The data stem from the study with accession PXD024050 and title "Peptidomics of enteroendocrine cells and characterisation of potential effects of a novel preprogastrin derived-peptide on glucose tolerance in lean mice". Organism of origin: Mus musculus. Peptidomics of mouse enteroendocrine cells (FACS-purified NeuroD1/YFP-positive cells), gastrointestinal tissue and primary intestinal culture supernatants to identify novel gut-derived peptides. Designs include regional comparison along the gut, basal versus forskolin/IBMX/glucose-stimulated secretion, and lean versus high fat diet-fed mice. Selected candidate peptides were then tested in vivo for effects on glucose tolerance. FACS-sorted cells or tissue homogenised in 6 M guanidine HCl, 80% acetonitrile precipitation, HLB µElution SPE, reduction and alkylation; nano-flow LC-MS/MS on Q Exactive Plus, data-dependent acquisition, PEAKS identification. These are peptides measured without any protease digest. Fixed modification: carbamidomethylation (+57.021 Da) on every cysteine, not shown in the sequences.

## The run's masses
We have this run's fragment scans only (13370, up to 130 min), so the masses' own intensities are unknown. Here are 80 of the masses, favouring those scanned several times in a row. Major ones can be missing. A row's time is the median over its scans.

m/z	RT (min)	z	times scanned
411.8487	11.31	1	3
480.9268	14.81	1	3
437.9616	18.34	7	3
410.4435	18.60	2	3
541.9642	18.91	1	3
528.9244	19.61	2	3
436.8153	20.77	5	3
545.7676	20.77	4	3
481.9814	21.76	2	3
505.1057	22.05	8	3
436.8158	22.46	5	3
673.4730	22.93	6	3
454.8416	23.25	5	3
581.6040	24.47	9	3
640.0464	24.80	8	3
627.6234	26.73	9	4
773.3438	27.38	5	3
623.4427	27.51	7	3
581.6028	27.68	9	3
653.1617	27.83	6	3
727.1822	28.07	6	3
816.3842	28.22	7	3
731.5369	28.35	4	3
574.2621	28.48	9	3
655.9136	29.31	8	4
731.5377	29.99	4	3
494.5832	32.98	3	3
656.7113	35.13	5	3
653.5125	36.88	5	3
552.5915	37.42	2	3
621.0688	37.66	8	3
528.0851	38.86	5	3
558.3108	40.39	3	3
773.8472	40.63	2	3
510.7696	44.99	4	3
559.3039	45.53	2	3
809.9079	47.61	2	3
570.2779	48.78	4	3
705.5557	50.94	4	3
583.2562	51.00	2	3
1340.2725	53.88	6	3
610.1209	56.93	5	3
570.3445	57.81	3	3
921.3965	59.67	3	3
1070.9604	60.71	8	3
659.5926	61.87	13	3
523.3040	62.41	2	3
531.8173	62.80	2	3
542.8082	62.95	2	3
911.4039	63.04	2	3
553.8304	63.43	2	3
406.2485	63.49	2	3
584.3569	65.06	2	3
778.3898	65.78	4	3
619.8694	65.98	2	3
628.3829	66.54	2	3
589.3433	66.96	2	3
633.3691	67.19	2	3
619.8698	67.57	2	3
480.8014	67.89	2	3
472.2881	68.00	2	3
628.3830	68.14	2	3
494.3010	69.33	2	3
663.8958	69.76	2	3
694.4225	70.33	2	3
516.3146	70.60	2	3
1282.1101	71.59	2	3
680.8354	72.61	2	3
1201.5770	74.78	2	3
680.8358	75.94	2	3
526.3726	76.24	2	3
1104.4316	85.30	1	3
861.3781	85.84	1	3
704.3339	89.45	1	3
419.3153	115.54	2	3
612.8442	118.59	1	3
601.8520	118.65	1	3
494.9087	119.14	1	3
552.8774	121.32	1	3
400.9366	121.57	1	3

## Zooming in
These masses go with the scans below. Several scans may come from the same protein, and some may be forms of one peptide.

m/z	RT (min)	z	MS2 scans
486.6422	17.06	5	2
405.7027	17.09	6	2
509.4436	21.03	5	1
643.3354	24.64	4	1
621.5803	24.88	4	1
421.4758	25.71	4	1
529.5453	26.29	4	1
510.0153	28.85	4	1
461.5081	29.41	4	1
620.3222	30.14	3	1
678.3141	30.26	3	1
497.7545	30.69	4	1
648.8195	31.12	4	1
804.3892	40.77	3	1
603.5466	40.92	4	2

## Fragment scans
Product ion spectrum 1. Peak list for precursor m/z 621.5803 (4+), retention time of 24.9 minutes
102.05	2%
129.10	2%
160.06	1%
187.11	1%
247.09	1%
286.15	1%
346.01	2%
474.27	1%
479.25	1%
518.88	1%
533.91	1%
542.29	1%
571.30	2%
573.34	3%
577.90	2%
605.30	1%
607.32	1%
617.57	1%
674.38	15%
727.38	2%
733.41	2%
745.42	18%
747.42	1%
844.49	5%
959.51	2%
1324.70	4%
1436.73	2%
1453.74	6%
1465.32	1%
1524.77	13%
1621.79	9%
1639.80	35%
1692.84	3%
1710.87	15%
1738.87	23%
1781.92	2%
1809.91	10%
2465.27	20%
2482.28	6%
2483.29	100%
Sequence: EERRPSPKESKEADVATVRLGE
Est. probability: 90%
Lower-ranked matches: none found
Identified fragments:
- 102.05: a1
- 286.15: b4++
- 474.27: y4
- 571.30: b4
- 573.34: y5
- 674.38: y6
- 727.38: b12++
- 745.42: y7
- 844.49: y8
- 959.51: y9
- 1324.70: b11
- 1436.73: b12-NH3
- 1453.74: b12
- 1524.77: b13
- 1621.79: b14-H2O
- 1639.80: b14
- 1710.87: y16-H2O
- 1738.87: b15
- 1781.92: a16
- 1809.91: b16
- 2483.29: prec

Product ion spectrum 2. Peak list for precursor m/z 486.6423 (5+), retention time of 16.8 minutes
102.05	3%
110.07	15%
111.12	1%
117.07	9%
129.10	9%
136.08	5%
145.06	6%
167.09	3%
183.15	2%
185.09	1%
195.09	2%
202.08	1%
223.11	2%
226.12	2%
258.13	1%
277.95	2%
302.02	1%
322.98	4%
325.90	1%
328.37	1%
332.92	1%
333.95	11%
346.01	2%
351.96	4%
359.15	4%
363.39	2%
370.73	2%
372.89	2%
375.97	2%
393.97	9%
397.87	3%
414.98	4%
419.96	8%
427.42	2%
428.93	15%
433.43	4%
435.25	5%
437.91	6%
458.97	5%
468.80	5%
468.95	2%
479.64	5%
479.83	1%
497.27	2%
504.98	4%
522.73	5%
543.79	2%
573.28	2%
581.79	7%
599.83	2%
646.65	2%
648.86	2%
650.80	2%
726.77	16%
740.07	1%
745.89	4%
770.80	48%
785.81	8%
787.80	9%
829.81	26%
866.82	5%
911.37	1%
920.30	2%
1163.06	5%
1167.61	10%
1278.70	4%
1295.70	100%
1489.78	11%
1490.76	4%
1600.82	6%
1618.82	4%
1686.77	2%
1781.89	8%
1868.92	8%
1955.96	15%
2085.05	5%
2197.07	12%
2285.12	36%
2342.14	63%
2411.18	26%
Sequence: SGSNKSSYEGHPLSEERRPSPK
Est. probability: 99%
Lower-ranked matches: none found
Identified fragments:
- 102.05: immonium E
- 110.07: immonium H
- 117.07: a2
- 129.10: y1-H2O
- 136.08: immonium Y
- 145.06: b2
- 167.09: internal GH-CO
- 185.09: internal PS
- 195.09: internal GH
- 202.08: internal SN
- 370.73: y6++
- 435.25: y7++
- 497.27: y13+++
- 599.83: y10++
- 1163.06: y21-NH3++
- 1295.70: y11
- 1489.78: y13
- 1600.82: y14-H2O
- 1618.82: y14
- 1781.89: y15
- 1868.92: y16
- 1955.96: y17
- 2285.12: y20
- 2342.14: y21

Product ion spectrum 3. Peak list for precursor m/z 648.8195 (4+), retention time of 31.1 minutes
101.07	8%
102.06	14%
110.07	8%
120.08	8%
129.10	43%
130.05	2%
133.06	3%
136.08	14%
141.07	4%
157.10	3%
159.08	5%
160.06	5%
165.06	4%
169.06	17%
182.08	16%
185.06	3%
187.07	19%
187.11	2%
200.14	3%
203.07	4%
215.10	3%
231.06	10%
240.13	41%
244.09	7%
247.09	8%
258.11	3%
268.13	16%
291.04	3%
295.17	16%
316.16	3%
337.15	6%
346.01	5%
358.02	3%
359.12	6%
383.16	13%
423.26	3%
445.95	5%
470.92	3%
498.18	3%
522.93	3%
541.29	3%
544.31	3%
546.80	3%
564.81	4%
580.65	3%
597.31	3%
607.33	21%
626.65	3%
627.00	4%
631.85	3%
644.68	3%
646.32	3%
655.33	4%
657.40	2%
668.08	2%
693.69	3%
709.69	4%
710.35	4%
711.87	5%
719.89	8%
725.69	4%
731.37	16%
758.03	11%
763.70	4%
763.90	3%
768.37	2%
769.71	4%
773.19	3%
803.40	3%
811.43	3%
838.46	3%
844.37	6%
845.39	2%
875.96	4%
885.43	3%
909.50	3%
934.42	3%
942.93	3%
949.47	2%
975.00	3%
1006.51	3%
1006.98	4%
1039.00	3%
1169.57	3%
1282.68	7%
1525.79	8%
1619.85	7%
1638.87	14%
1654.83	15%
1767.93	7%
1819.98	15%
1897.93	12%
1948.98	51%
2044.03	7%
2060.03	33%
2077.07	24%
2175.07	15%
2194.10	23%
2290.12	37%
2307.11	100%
Sequence: EGVDDQESLRPSNQQASKEAKIY
Est. probability: 99%
Lower-ranked matches: none found
Identified fragments:
- 101.07: immonium Q
- 102.06: a1
- 129.10: internal GV-CO
- 136.08: immonium Y
- 157.10: internal GV
- 159.08: a2
- 169.06: b2-H2O
- 182.08: y1
- 187.07: b2
- 187.11: internal VD-CO
- 200.14: internal AK
- 203.07: internal DD-CO
- 215.10: internal VD
- 231.06: internal DD
- 244.09: internal DQ
- 258.11: internal QE
- 268.13: b3-H2O
- 295.17: y2
- 359.12: internal DDQ
- 383.16: b4-H2O
- 423.26: y3
- 498.18: b5-H2O
- 607.33: y16+++
- 731.37: y19+++
- 769.71: y20+++
- 838.46: y7
- 909.50: y8
- 975.00: y17++
- 1619.85: y14
- 1819.98: y16
- 2060.03: y18-NH3
- 2077.07: y18
- 2175.07: y19-NH3
- 2307.11: y20

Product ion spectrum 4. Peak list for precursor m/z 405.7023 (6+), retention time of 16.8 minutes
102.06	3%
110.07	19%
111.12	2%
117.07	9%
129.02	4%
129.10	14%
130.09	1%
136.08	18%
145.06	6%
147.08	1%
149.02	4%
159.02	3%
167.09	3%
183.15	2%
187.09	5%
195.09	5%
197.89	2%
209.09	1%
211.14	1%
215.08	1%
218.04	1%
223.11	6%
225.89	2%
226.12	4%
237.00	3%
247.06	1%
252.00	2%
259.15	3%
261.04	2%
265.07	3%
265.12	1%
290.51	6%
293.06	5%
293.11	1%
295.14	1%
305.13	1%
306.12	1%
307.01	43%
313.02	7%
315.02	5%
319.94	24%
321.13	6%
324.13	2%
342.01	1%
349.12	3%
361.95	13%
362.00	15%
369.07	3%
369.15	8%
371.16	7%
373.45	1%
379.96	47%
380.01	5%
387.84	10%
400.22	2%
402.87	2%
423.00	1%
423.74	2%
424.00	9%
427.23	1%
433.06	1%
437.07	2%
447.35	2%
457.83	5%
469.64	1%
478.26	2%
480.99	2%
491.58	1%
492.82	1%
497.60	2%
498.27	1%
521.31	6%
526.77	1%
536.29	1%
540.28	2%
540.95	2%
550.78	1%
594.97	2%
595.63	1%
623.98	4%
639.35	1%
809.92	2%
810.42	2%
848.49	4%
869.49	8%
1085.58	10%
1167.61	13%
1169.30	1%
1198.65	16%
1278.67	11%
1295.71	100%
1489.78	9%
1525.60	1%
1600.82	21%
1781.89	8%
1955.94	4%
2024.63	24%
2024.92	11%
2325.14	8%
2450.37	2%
The same neutral mass as scan 2, at another charge and at about the same time. Shared peaks include that scan's b2, y11, y13, y15 and y17.
Sequence: SGSNKSSYEGHPLSEERRPSPK
Est. probability: 90%
Lower-ranked matches: none found
Identified fragments:
- 102.06: immonium E
- 110.07: immonium H
- 117.07: a2
- 129.10: y1-H2O
- 130.09: y1-NH3
- 136.08: immonium Y
- 145.06: b2
- 290.51: y7+++
- 306.12: internal EGH-H2O
- 324.13: internal EGH
- 400.22: y10+++
- 402.87: prec-NH3^6
- 478.26: y12+++
- 540.28: y14+++
- 639.35: y11-H2O++
- 809.92: y14++
- 869.49: y7
- 1085.58: y9
- 1198.65: y10
- 1278.67: y11-NH3
- 1295.71: y11
- 1489.78: y13
- 1600.82: y14-H2O
- 1781.89: y15
- 1955.94: y17
- 2325.14: y21-NH3

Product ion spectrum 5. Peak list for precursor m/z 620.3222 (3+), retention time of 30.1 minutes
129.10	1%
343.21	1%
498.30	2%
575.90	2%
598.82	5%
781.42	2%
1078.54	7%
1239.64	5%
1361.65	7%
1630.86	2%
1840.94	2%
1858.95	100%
Sequence: LLRDPADASGTRWASSR
Est. probability: 60%
Lower-ranked matches: none found
Identified fragments:
- 498.30: b4
- 781.42: b7
- 1078.54: y10
- 1361.65: y13
- 1858.95: prec

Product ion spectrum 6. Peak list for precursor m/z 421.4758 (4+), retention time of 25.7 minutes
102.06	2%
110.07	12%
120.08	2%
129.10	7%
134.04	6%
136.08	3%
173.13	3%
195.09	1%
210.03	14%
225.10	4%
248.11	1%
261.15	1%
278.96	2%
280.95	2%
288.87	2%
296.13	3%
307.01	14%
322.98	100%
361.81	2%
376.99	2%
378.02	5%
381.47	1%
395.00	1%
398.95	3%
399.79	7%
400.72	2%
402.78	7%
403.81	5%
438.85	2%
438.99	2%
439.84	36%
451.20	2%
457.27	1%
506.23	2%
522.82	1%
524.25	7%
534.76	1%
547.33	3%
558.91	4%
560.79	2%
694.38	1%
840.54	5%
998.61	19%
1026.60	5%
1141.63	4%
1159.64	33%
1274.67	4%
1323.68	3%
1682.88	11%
Sequence: HSALDTREEKRLLD
Est. probability: 90%
Lower-ranked matches: none found
Identified fragments:
- 102.06: immonium E
- 110.07: immonium H
- 134.04: y1
- 225.10: b2
- 296.13: b3
- 506.23: b5-H2O
- 524.25: b5
- 694.38: y11++
- 1141.63: y9-H2O
- 1159.64: y9
- 1274.67: y10
- 1323.68: b11
- 1682.88: prec

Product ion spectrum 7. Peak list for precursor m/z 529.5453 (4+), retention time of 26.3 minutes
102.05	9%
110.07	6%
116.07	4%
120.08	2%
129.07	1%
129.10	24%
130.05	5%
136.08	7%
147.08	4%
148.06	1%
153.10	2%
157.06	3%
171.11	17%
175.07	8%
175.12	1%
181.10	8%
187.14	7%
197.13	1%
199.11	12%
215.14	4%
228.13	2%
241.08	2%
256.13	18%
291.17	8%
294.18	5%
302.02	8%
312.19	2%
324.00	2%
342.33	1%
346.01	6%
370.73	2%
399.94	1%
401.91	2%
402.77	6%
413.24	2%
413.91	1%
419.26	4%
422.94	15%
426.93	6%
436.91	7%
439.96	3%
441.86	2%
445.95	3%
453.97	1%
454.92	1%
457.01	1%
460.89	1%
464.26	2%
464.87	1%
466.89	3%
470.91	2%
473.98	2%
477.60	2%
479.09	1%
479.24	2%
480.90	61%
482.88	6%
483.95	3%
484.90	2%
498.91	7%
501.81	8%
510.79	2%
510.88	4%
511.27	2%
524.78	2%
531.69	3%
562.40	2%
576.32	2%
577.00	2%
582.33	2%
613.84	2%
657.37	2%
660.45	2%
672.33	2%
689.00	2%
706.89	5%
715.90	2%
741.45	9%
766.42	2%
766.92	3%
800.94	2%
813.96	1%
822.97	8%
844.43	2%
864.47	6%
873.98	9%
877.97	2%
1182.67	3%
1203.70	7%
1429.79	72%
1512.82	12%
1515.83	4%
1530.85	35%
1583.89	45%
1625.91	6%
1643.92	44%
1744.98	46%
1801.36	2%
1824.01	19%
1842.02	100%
Sequence: SSVPTITPECRQVLKKSGK
Est. probability: 99%
Lower-ranked matches: none found
Identified fragments:
- 102.05: immonium E
- 129.10: y1-H2O
- 147.08: a2
- 157.06: b2-H2O
- 171.11: internal PT-CO
- 175.07: b2
- 181.10: internal PT-H2O
- 187.14: internal TI-CO
- 197.13: internal VP
- 199.11: internal PT
- 215.14: internal TI
- 228.13: internal QV
- 256.13: b3-H2O
- 291.17: y3
- 294.18: internal PTI-H2O
- 312.19: internal PTI
- 401.91: y10+++
- 413.24: internal PTIT
- 419.26: y4
- 582.33: y15+++
- 660.45: y6
- 706.89: y12-NH3++
- 813.96: y14-NH3++
- 864.47: y15-NH3++
- 1203.70: y10
- 1429.79: y12
- 1512.82: y13-H2O
- 1530.85: y13
- 1625.91: y14-H2O
- 1643.92: y14
- 1744.98: y15
- 1824.01: y16-H2O
- 1842.02: y16

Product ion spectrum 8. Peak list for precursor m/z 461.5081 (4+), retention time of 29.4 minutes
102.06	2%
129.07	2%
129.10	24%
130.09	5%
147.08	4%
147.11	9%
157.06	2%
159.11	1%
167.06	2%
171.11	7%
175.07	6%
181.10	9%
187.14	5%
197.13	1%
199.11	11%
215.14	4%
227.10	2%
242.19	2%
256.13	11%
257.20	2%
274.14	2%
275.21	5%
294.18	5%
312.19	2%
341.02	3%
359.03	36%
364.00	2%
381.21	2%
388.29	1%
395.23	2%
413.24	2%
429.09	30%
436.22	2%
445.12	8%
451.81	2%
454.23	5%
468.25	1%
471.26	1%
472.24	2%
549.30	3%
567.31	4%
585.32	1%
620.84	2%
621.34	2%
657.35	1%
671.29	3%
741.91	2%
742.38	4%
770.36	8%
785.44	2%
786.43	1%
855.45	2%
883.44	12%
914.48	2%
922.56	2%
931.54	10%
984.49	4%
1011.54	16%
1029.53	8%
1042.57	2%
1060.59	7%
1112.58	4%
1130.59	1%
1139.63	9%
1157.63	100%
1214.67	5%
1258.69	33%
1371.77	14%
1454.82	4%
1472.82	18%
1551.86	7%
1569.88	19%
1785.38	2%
Compared with scan 7, the neutral mass is about 272.15 Da lighter. The peaks in common include scan 7's b2. Shifted by that mass: that scan's y4 to 147.11 (y1 here), y6 to 388.29 (y3 here), y10 to 931.54 (y7 here), y13 to 1258.69 (y10 here), y14 to 1371.77 (y11 here).
Sequence: SSVPTITPECRQVLKK
Est. probability: 99%
Lower-ranked matches: none found
Identified fragments:
- 102.06: immonium E
- 129.10: y1-H2O
- 130.09: y1-NH3
- 147.08: a2
- 147.11: y1
- 157.06: b2-H2O
- 171.11: internal PT-CO
- 175.07: b2
- 181.10: internal PT-H2O
- 187.14: internal TI-CO
- 197.13: internal VP
- 199.11: internal PT
- 215.14: internal TI
- 227.10: internal PE
- 242.19: internal LK
- 256.13: b3-H2O
- 257.20: y2-H2O
- 274.14: b3
- 275.21: y2
- 294.18: internal PTI-H2O
- 312.19: internal PTI
- 388.29: y3
- 413.24: internal PTIT
- 454.23: b5-H2O
- 472.24: b5
- 567.31: b6-H2O
- 585.32: b6
- 620.84: y10-H2O++
- 621.34: y10-NH3++
- 770.36: internal PECRQV
- 785.44: y13++
- 931.54: y7
- 1042.57: y8-H2O
- 1060.59: y8
- 1139.63: y9-H2O
- 1258.69: y10
- 1371.77: y11
- 1454.82: y12-H2O
- 1472.82: y12
- 1551.86: y13-H2O
- 1569.88: y13

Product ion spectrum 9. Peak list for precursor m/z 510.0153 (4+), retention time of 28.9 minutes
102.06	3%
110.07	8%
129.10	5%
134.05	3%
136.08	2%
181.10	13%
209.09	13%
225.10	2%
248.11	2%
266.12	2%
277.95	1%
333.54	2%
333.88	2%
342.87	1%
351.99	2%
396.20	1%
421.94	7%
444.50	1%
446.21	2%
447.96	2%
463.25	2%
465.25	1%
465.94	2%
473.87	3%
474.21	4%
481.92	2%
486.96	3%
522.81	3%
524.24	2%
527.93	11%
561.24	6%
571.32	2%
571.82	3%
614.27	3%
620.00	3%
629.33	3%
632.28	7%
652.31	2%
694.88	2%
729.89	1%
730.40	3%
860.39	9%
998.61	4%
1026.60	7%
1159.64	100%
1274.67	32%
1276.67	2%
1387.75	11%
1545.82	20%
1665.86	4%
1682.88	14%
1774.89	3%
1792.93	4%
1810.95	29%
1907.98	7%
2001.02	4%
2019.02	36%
Relative to scan 6, this peptide measures about 354.16 Da heavier. Recurring here: scan 6's y1, y9 and y10.
Sequence: EPGAHSALDTREEKRLLD
Est. probability: 99%
Lower-ranked matches: none found
Identified fragments:
- 102.06: a1
- 110.07: immonium H
- 134.05: y1
- 209.09: b2-H2O
- 225.10: internal HS
- 266.12: internal GAH
- 463.25: y11+++
- 474.21: b5-H2O
- 561.24: b6-H2O
- 571.32: y9-H2O++
- 571.82: y9-NH3++
- 629.33: y10-NH3++
- 632.28: b7-H2O
- 729.89: y12++
- 860.39: b9-H2O
- 1159.64: y9
- 1274.67: y10
- 1387.75: y11
- 1545.82: y13
- 1665.86: y14-NH3
- 1682.88: y14
- 1792.93: y16-H2O
- 1810.95: y16
- 1907.98: y17

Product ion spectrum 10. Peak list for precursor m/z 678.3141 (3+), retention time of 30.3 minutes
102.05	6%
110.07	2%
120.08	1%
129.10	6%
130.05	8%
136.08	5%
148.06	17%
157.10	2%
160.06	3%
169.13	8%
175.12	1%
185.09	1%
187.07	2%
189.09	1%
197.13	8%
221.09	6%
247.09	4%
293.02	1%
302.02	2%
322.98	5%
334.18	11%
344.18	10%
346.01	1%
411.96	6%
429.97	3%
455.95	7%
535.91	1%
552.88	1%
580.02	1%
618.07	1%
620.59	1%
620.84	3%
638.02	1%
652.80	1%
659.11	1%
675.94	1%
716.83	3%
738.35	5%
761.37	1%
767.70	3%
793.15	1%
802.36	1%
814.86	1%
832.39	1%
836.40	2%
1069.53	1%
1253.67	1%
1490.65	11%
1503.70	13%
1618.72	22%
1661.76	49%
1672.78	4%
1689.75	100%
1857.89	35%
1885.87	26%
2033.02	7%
Sequence: ADASGTRWASSREDAGAPVE
Est. probability: 90%
Lower-ranked matches: none found
Identified fragments:
- 102.05: immonium E
- 130.05: y1-H2O
- 148.06: y1
- 169.13: internal PV-CO
- 187.07: b2
- 197.13: internal PV
- 344.18: y3
- 1490.65: b14
- 1618.72: b16
- 1661.76: a17
- 1689.75: b17
- 1857.89: a19
- 1885.87: b19

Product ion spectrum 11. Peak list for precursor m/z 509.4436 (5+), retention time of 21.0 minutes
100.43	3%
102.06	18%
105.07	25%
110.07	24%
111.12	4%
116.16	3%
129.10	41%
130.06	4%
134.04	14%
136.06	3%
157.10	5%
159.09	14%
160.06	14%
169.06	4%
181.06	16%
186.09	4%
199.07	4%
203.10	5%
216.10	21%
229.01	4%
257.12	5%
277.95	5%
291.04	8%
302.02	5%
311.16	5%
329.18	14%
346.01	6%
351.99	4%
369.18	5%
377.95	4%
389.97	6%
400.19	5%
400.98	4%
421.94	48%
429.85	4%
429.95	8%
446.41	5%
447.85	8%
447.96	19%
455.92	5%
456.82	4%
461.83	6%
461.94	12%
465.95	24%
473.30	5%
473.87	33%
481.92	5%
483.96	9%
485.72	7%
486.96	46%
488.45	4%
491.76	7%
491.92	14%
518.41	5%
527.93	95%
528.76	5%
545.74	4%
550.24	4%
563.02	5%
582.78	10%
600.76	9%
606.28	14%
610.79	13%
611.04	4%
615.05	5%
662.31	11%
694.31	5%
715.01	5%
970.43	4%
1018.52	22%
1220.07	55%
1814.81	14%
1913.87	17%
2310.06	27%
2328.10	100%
Sequence: SQGQTKVGNEKWTEGGGHSREGVD
Est. probability: 90%
Lower-ranked matches: none found
Identified fragments:
- 102.06: immonium E
- 110.07: immonium H
- 134.04: y1
- 159.09: immonium W
- 199.07: b2-NH3
- 216.10: b2
- 400.19: y7++
- 485.72: y10++
- 550.24: y11++
- 600.76: y12++
- 662.31: y6
- 715.01: y20+++
- 970.43: y10
- 1220.07: y23-NH3++
- 1814.81: y17
- 1913.87: y18
- 2310.06: y22-H2O
- 2328.10: y22

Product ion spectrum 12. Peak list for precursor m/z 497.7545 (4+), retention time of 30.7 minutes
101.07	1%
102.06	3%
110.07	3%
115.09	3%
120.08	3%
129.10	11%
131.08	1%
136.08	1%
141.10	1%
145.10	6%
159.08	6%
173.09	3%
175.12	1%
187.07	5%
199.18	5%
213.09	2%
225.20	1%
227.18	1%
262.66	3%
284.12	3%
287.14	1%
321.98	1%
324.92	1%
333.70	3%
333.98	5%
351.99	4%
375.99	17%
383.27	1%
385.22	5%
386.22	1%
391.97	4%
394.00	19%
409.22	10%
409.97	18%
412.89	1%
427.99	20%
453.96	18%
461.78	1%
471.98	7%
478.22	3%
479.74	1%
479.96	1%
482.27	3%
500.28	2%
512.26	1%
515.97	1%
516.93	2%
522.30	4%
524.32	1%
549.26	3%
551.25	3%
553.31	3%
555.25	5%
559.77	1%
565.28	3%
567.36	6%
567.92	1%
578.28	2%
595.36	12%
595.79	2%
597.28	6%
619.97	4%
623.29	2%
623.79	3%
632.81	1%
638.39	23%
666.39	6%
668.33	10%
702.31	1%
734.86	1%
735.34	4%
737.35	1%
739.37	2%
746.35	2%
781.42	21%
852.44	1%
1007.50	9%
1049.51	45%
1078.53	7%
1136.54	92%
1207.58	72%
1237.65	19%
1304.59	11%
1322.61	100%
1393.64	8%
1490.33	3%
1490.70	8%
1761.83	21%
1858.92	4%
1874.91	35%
Sequence: LLRDPADASGTRWASSRE
Est. probability: 99%
Lower-ranked matches: none found
Identified fragments:
- 102.06: immonium E
- 131.08: internal AS-CO
- 159.08: internal AS
- 187.07: internal AD
- 199.18: a2
- 213.09: internal DP
- 227.18: b2
- 284.12: internal DPA
- 287.14: y2-NH3
- 333.70: b6++
- 383.27: b3
- 385.22: internal LRD
- 478.22: y4
- 482.27: internal LRDP
- 549.26: y5
- 559.77: y10-H2O++
- 567.36: a5
- 595.36: b5
- 638.39: a6
- 666.39: b6
- 735.34: y6
- 781.42: b7
- 1049.51: y9
- 1136.54: y10
- 1207.58: y11
- 1304.59: y12-H2O
- 1322.61: y12
- 1393.64: y13
- 1490.70: y14
- 1761.83: y16
- 1874.91: y17

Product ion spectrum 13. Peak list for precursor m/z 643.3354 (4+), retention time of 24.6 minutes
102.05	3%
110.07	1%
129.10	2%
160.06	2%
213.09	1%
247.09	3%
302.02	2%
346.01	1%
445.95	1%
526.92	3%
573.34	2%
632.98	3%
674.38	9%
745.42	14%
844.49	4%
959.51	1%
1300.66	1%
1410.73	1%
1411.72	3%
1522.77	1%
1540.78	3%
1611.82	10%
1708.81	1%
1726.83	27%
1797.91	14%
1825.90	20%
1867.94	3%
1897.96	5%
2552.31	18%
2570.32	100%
Relative to scan 1, this peptide measures about 87.02 Da heavier. Shared peaks include scan 1's y5, y6, y7, y8 and y9. Moved by the same mass: that scan's b11 to 1411.72 (b12 here), b12 to 1540.78 (b13 here), b13 to 1611.82 (b14 here), b14 to 1726.83 (b15 here), b15 to 1825.90 (b16 here).
Sequence: SEERRPSPKESKEADVATVRLGE
Est. probability: 90%
Lower-ranked matches: none found
Identified fragments:
- 102.05: immonium E
- 573.34: y5
- 632.98: b17+++
- 674.38: y6
- 745.42: y7
- 844.49: y8
- 959.51: y9
- 1411.72: b12
- 1522.77: b13-H2O
- 1540.78: b13
- 1611.82: b14
- 1708.81: b15-H2O
- 1726.83: b15
- 1797.91: y17-H2O
- 1825.90: b16
- 2570.32: prec

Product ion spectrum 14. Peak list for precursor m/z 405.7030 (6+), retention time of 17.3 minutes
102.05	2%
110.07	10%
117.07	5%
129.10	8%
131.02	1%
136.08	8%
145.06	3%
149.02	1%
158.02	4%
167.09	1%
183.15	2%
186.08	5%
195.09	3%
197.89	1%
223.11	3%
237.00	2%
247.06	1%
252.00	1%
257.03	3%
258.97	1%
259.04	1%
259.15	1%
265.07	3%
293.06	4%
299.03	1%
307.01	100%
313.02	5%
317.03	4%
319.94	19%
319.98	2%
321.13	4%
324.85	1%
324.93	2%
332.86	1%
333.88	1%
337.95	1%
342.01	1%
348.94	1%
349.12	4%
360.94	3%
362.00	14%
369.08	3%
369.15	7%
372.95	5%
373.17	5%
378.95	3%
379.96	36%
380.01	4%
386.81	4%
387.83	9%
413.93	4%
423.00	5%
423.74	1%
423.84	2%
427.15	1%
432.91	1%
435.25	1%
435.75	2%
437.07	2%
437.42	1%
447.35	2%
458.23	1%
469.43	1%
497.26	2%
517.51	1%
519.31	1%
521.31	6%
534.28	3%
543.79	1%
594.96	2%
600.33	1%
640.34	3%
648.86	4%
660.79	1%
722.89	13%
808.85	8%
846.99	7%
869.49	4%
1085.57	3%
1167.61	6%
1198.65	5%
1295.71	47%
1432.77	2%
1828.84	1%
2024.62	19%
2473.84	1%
The same neutral mass as scan 2, in a different charge state. Shared peaks include scan 2's b2, y7++, y11 and y13+++.
Sequence: SGSNKSSYEGHPLSEERRPSPK
Est. probability: 90%
Lower-ranked matches: none found
Identified fragments:
- 102.05: immonium E
- 110.07: immonium H
- 117.07: a2
- 129.10: y1-H2O
- 136.08: immonium Y
- 145.06: b2
- 435.25: y7++
- 497.26: y13+++
- 534.28: y9-H2O++
- 869.49: y7
- 1085.57: y9
- 1198.65: y10
- 1295.71: y11
- 1432.77: y12

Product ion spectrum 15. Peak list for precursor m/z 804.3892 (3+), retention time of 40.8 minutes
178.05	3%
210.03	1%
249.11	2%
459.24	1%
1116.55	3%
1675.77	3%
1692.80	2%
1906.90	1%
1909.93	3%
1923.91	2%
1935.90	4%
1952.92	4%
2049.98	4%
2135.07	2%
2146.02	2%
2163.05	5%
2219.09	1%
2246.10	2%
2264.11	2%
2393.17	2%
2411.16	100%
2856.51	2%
Sequence: SREEVRFPDRQYEPYPITE
Est. probability: 90%
Lower-ranked matches: none found
Identified fragments:
- 249.11: y2
- 459.24: y4
- 1116.55: b9
- 1675.77: b13-NH3
- 1692.80: b13
- 1909.93: y15
- 1935.90: b15-NH3
- 1952.92: b15
- 2049.98: b16
- 2135.07: a17
- 2146.02: b17-NH3
- 2163.05: b17
- 2246.10: b18-H2O
- 2264.11: b18
- 2411.16: prec

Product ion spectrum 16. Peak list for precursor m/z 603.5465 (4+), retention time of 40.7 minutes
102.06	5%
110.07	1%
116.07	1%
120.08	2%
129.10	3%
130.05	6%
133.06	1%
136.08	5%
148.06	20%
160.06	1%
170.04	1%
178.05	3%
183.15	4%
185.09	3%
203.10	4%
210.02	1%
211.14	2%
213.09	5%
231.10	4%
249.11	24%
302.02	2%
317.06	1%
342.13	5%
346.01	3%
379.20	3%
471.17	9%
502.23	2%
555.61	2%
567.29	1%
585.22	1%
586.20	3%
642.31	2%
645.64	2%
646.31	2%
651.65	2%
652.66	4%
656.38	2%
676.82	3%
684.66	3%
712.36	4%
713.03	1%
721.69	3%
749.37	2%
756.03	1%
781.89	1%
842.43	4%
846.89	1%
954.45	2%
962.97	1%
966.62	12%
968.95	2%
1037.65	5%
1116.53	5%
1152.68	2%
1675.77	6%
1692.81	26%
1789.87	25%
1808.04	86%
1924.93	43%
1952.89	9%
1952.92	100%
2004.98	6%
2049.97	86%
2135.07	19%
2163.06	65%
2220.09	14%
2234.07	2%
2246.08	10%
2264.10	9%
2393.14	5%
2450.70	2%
The same neutral mass as scan 15, at another charge and at about the same time. Recurring here: that scan's b9, b13, b15, b16, b17, b18 and y2.
Sequence: SREEVRFPDRQYEPYPITE
Est. probability: 99%
Lower-ranked matches: none found
Identified fragments:
- 102.06: immonium E
- 120.08: immonium F
- 130.05: y1-H2O
- 136.08: immonium Y
- 148.06: y1
- 183.15: internal PI-CO
- 185.09: internal PD-CO
- 211.14: internal PI
- 213.09: internal PD
- 231.10: y2-H2O
- 249.11: y2
- 379.20: b6++
- 502.23: b4
- 651.65: b15+++
- 721.69: b17+++
- 1116.53: b9
- 1675.77: b13-NH3
- 1692.81: b13
- 1789.87: b14
- 1924.93: a15
- 1952.92: b15
- 2049.97: b16
- 2135.07: a17
- 2163.06: b17
- 2246.08: b18-H2O
- 2264.10: b18

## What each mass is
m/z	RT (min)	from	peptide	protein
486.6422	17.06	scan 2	SGSNKSSYEGHPLSEERRPSPK	Chgb
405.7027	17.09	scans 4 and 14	SGSNKSSYEGHPLSEERRPSPK	Chgb
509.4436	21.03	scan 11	SQGQTKVGNEKWTEGGGHSREGVD	Chgb
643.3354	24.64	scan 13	SEERRPSPKESKEADVATVRLGE	Chgb
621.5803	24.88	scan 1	EERRPSPKESKEADVATVRLGE	Chgb
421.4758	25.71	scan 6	HSALDTREEKRLLD	Chgb
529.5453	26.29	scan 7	SSVPTITPECRQVLKKSGK	Chgb
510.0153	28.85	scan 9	EPGAHSALDTREEKRLLD	Chgb
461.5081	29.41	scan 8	SSVPTITPECRQVLKK	Chgb
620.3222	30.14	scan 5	LLRDPADASGTRWASSR (uncertain)	Chgb, if the peptide is right
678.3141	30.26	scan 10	ADASGTRWASSREDAGAPVE	Chgb
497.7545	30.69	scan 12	LLRDPADASGTRWASSRE	Chgb
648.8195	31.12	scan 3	EGVDDQESLRPSNQQASKEAKIY	Chgb
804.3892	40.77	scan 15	SREEVRFPDRQYEPYPITE	Chgb
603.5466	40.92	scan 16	SREEVRFPDRQYEPYPITE	Chgb

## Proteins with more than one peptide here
- Scans 1, 2, 3, 4, 6, 7, 8, 9, 10, 11, 12, 13, 14, 15 and 16: 12 peptides of Secretogranin-1 (Chgb, P16014). These scans cover residues 48-66, 85-109, 111-153, 295-330, 423-440 and 493-511 of its 677 residues. Scan 5 may belong here too.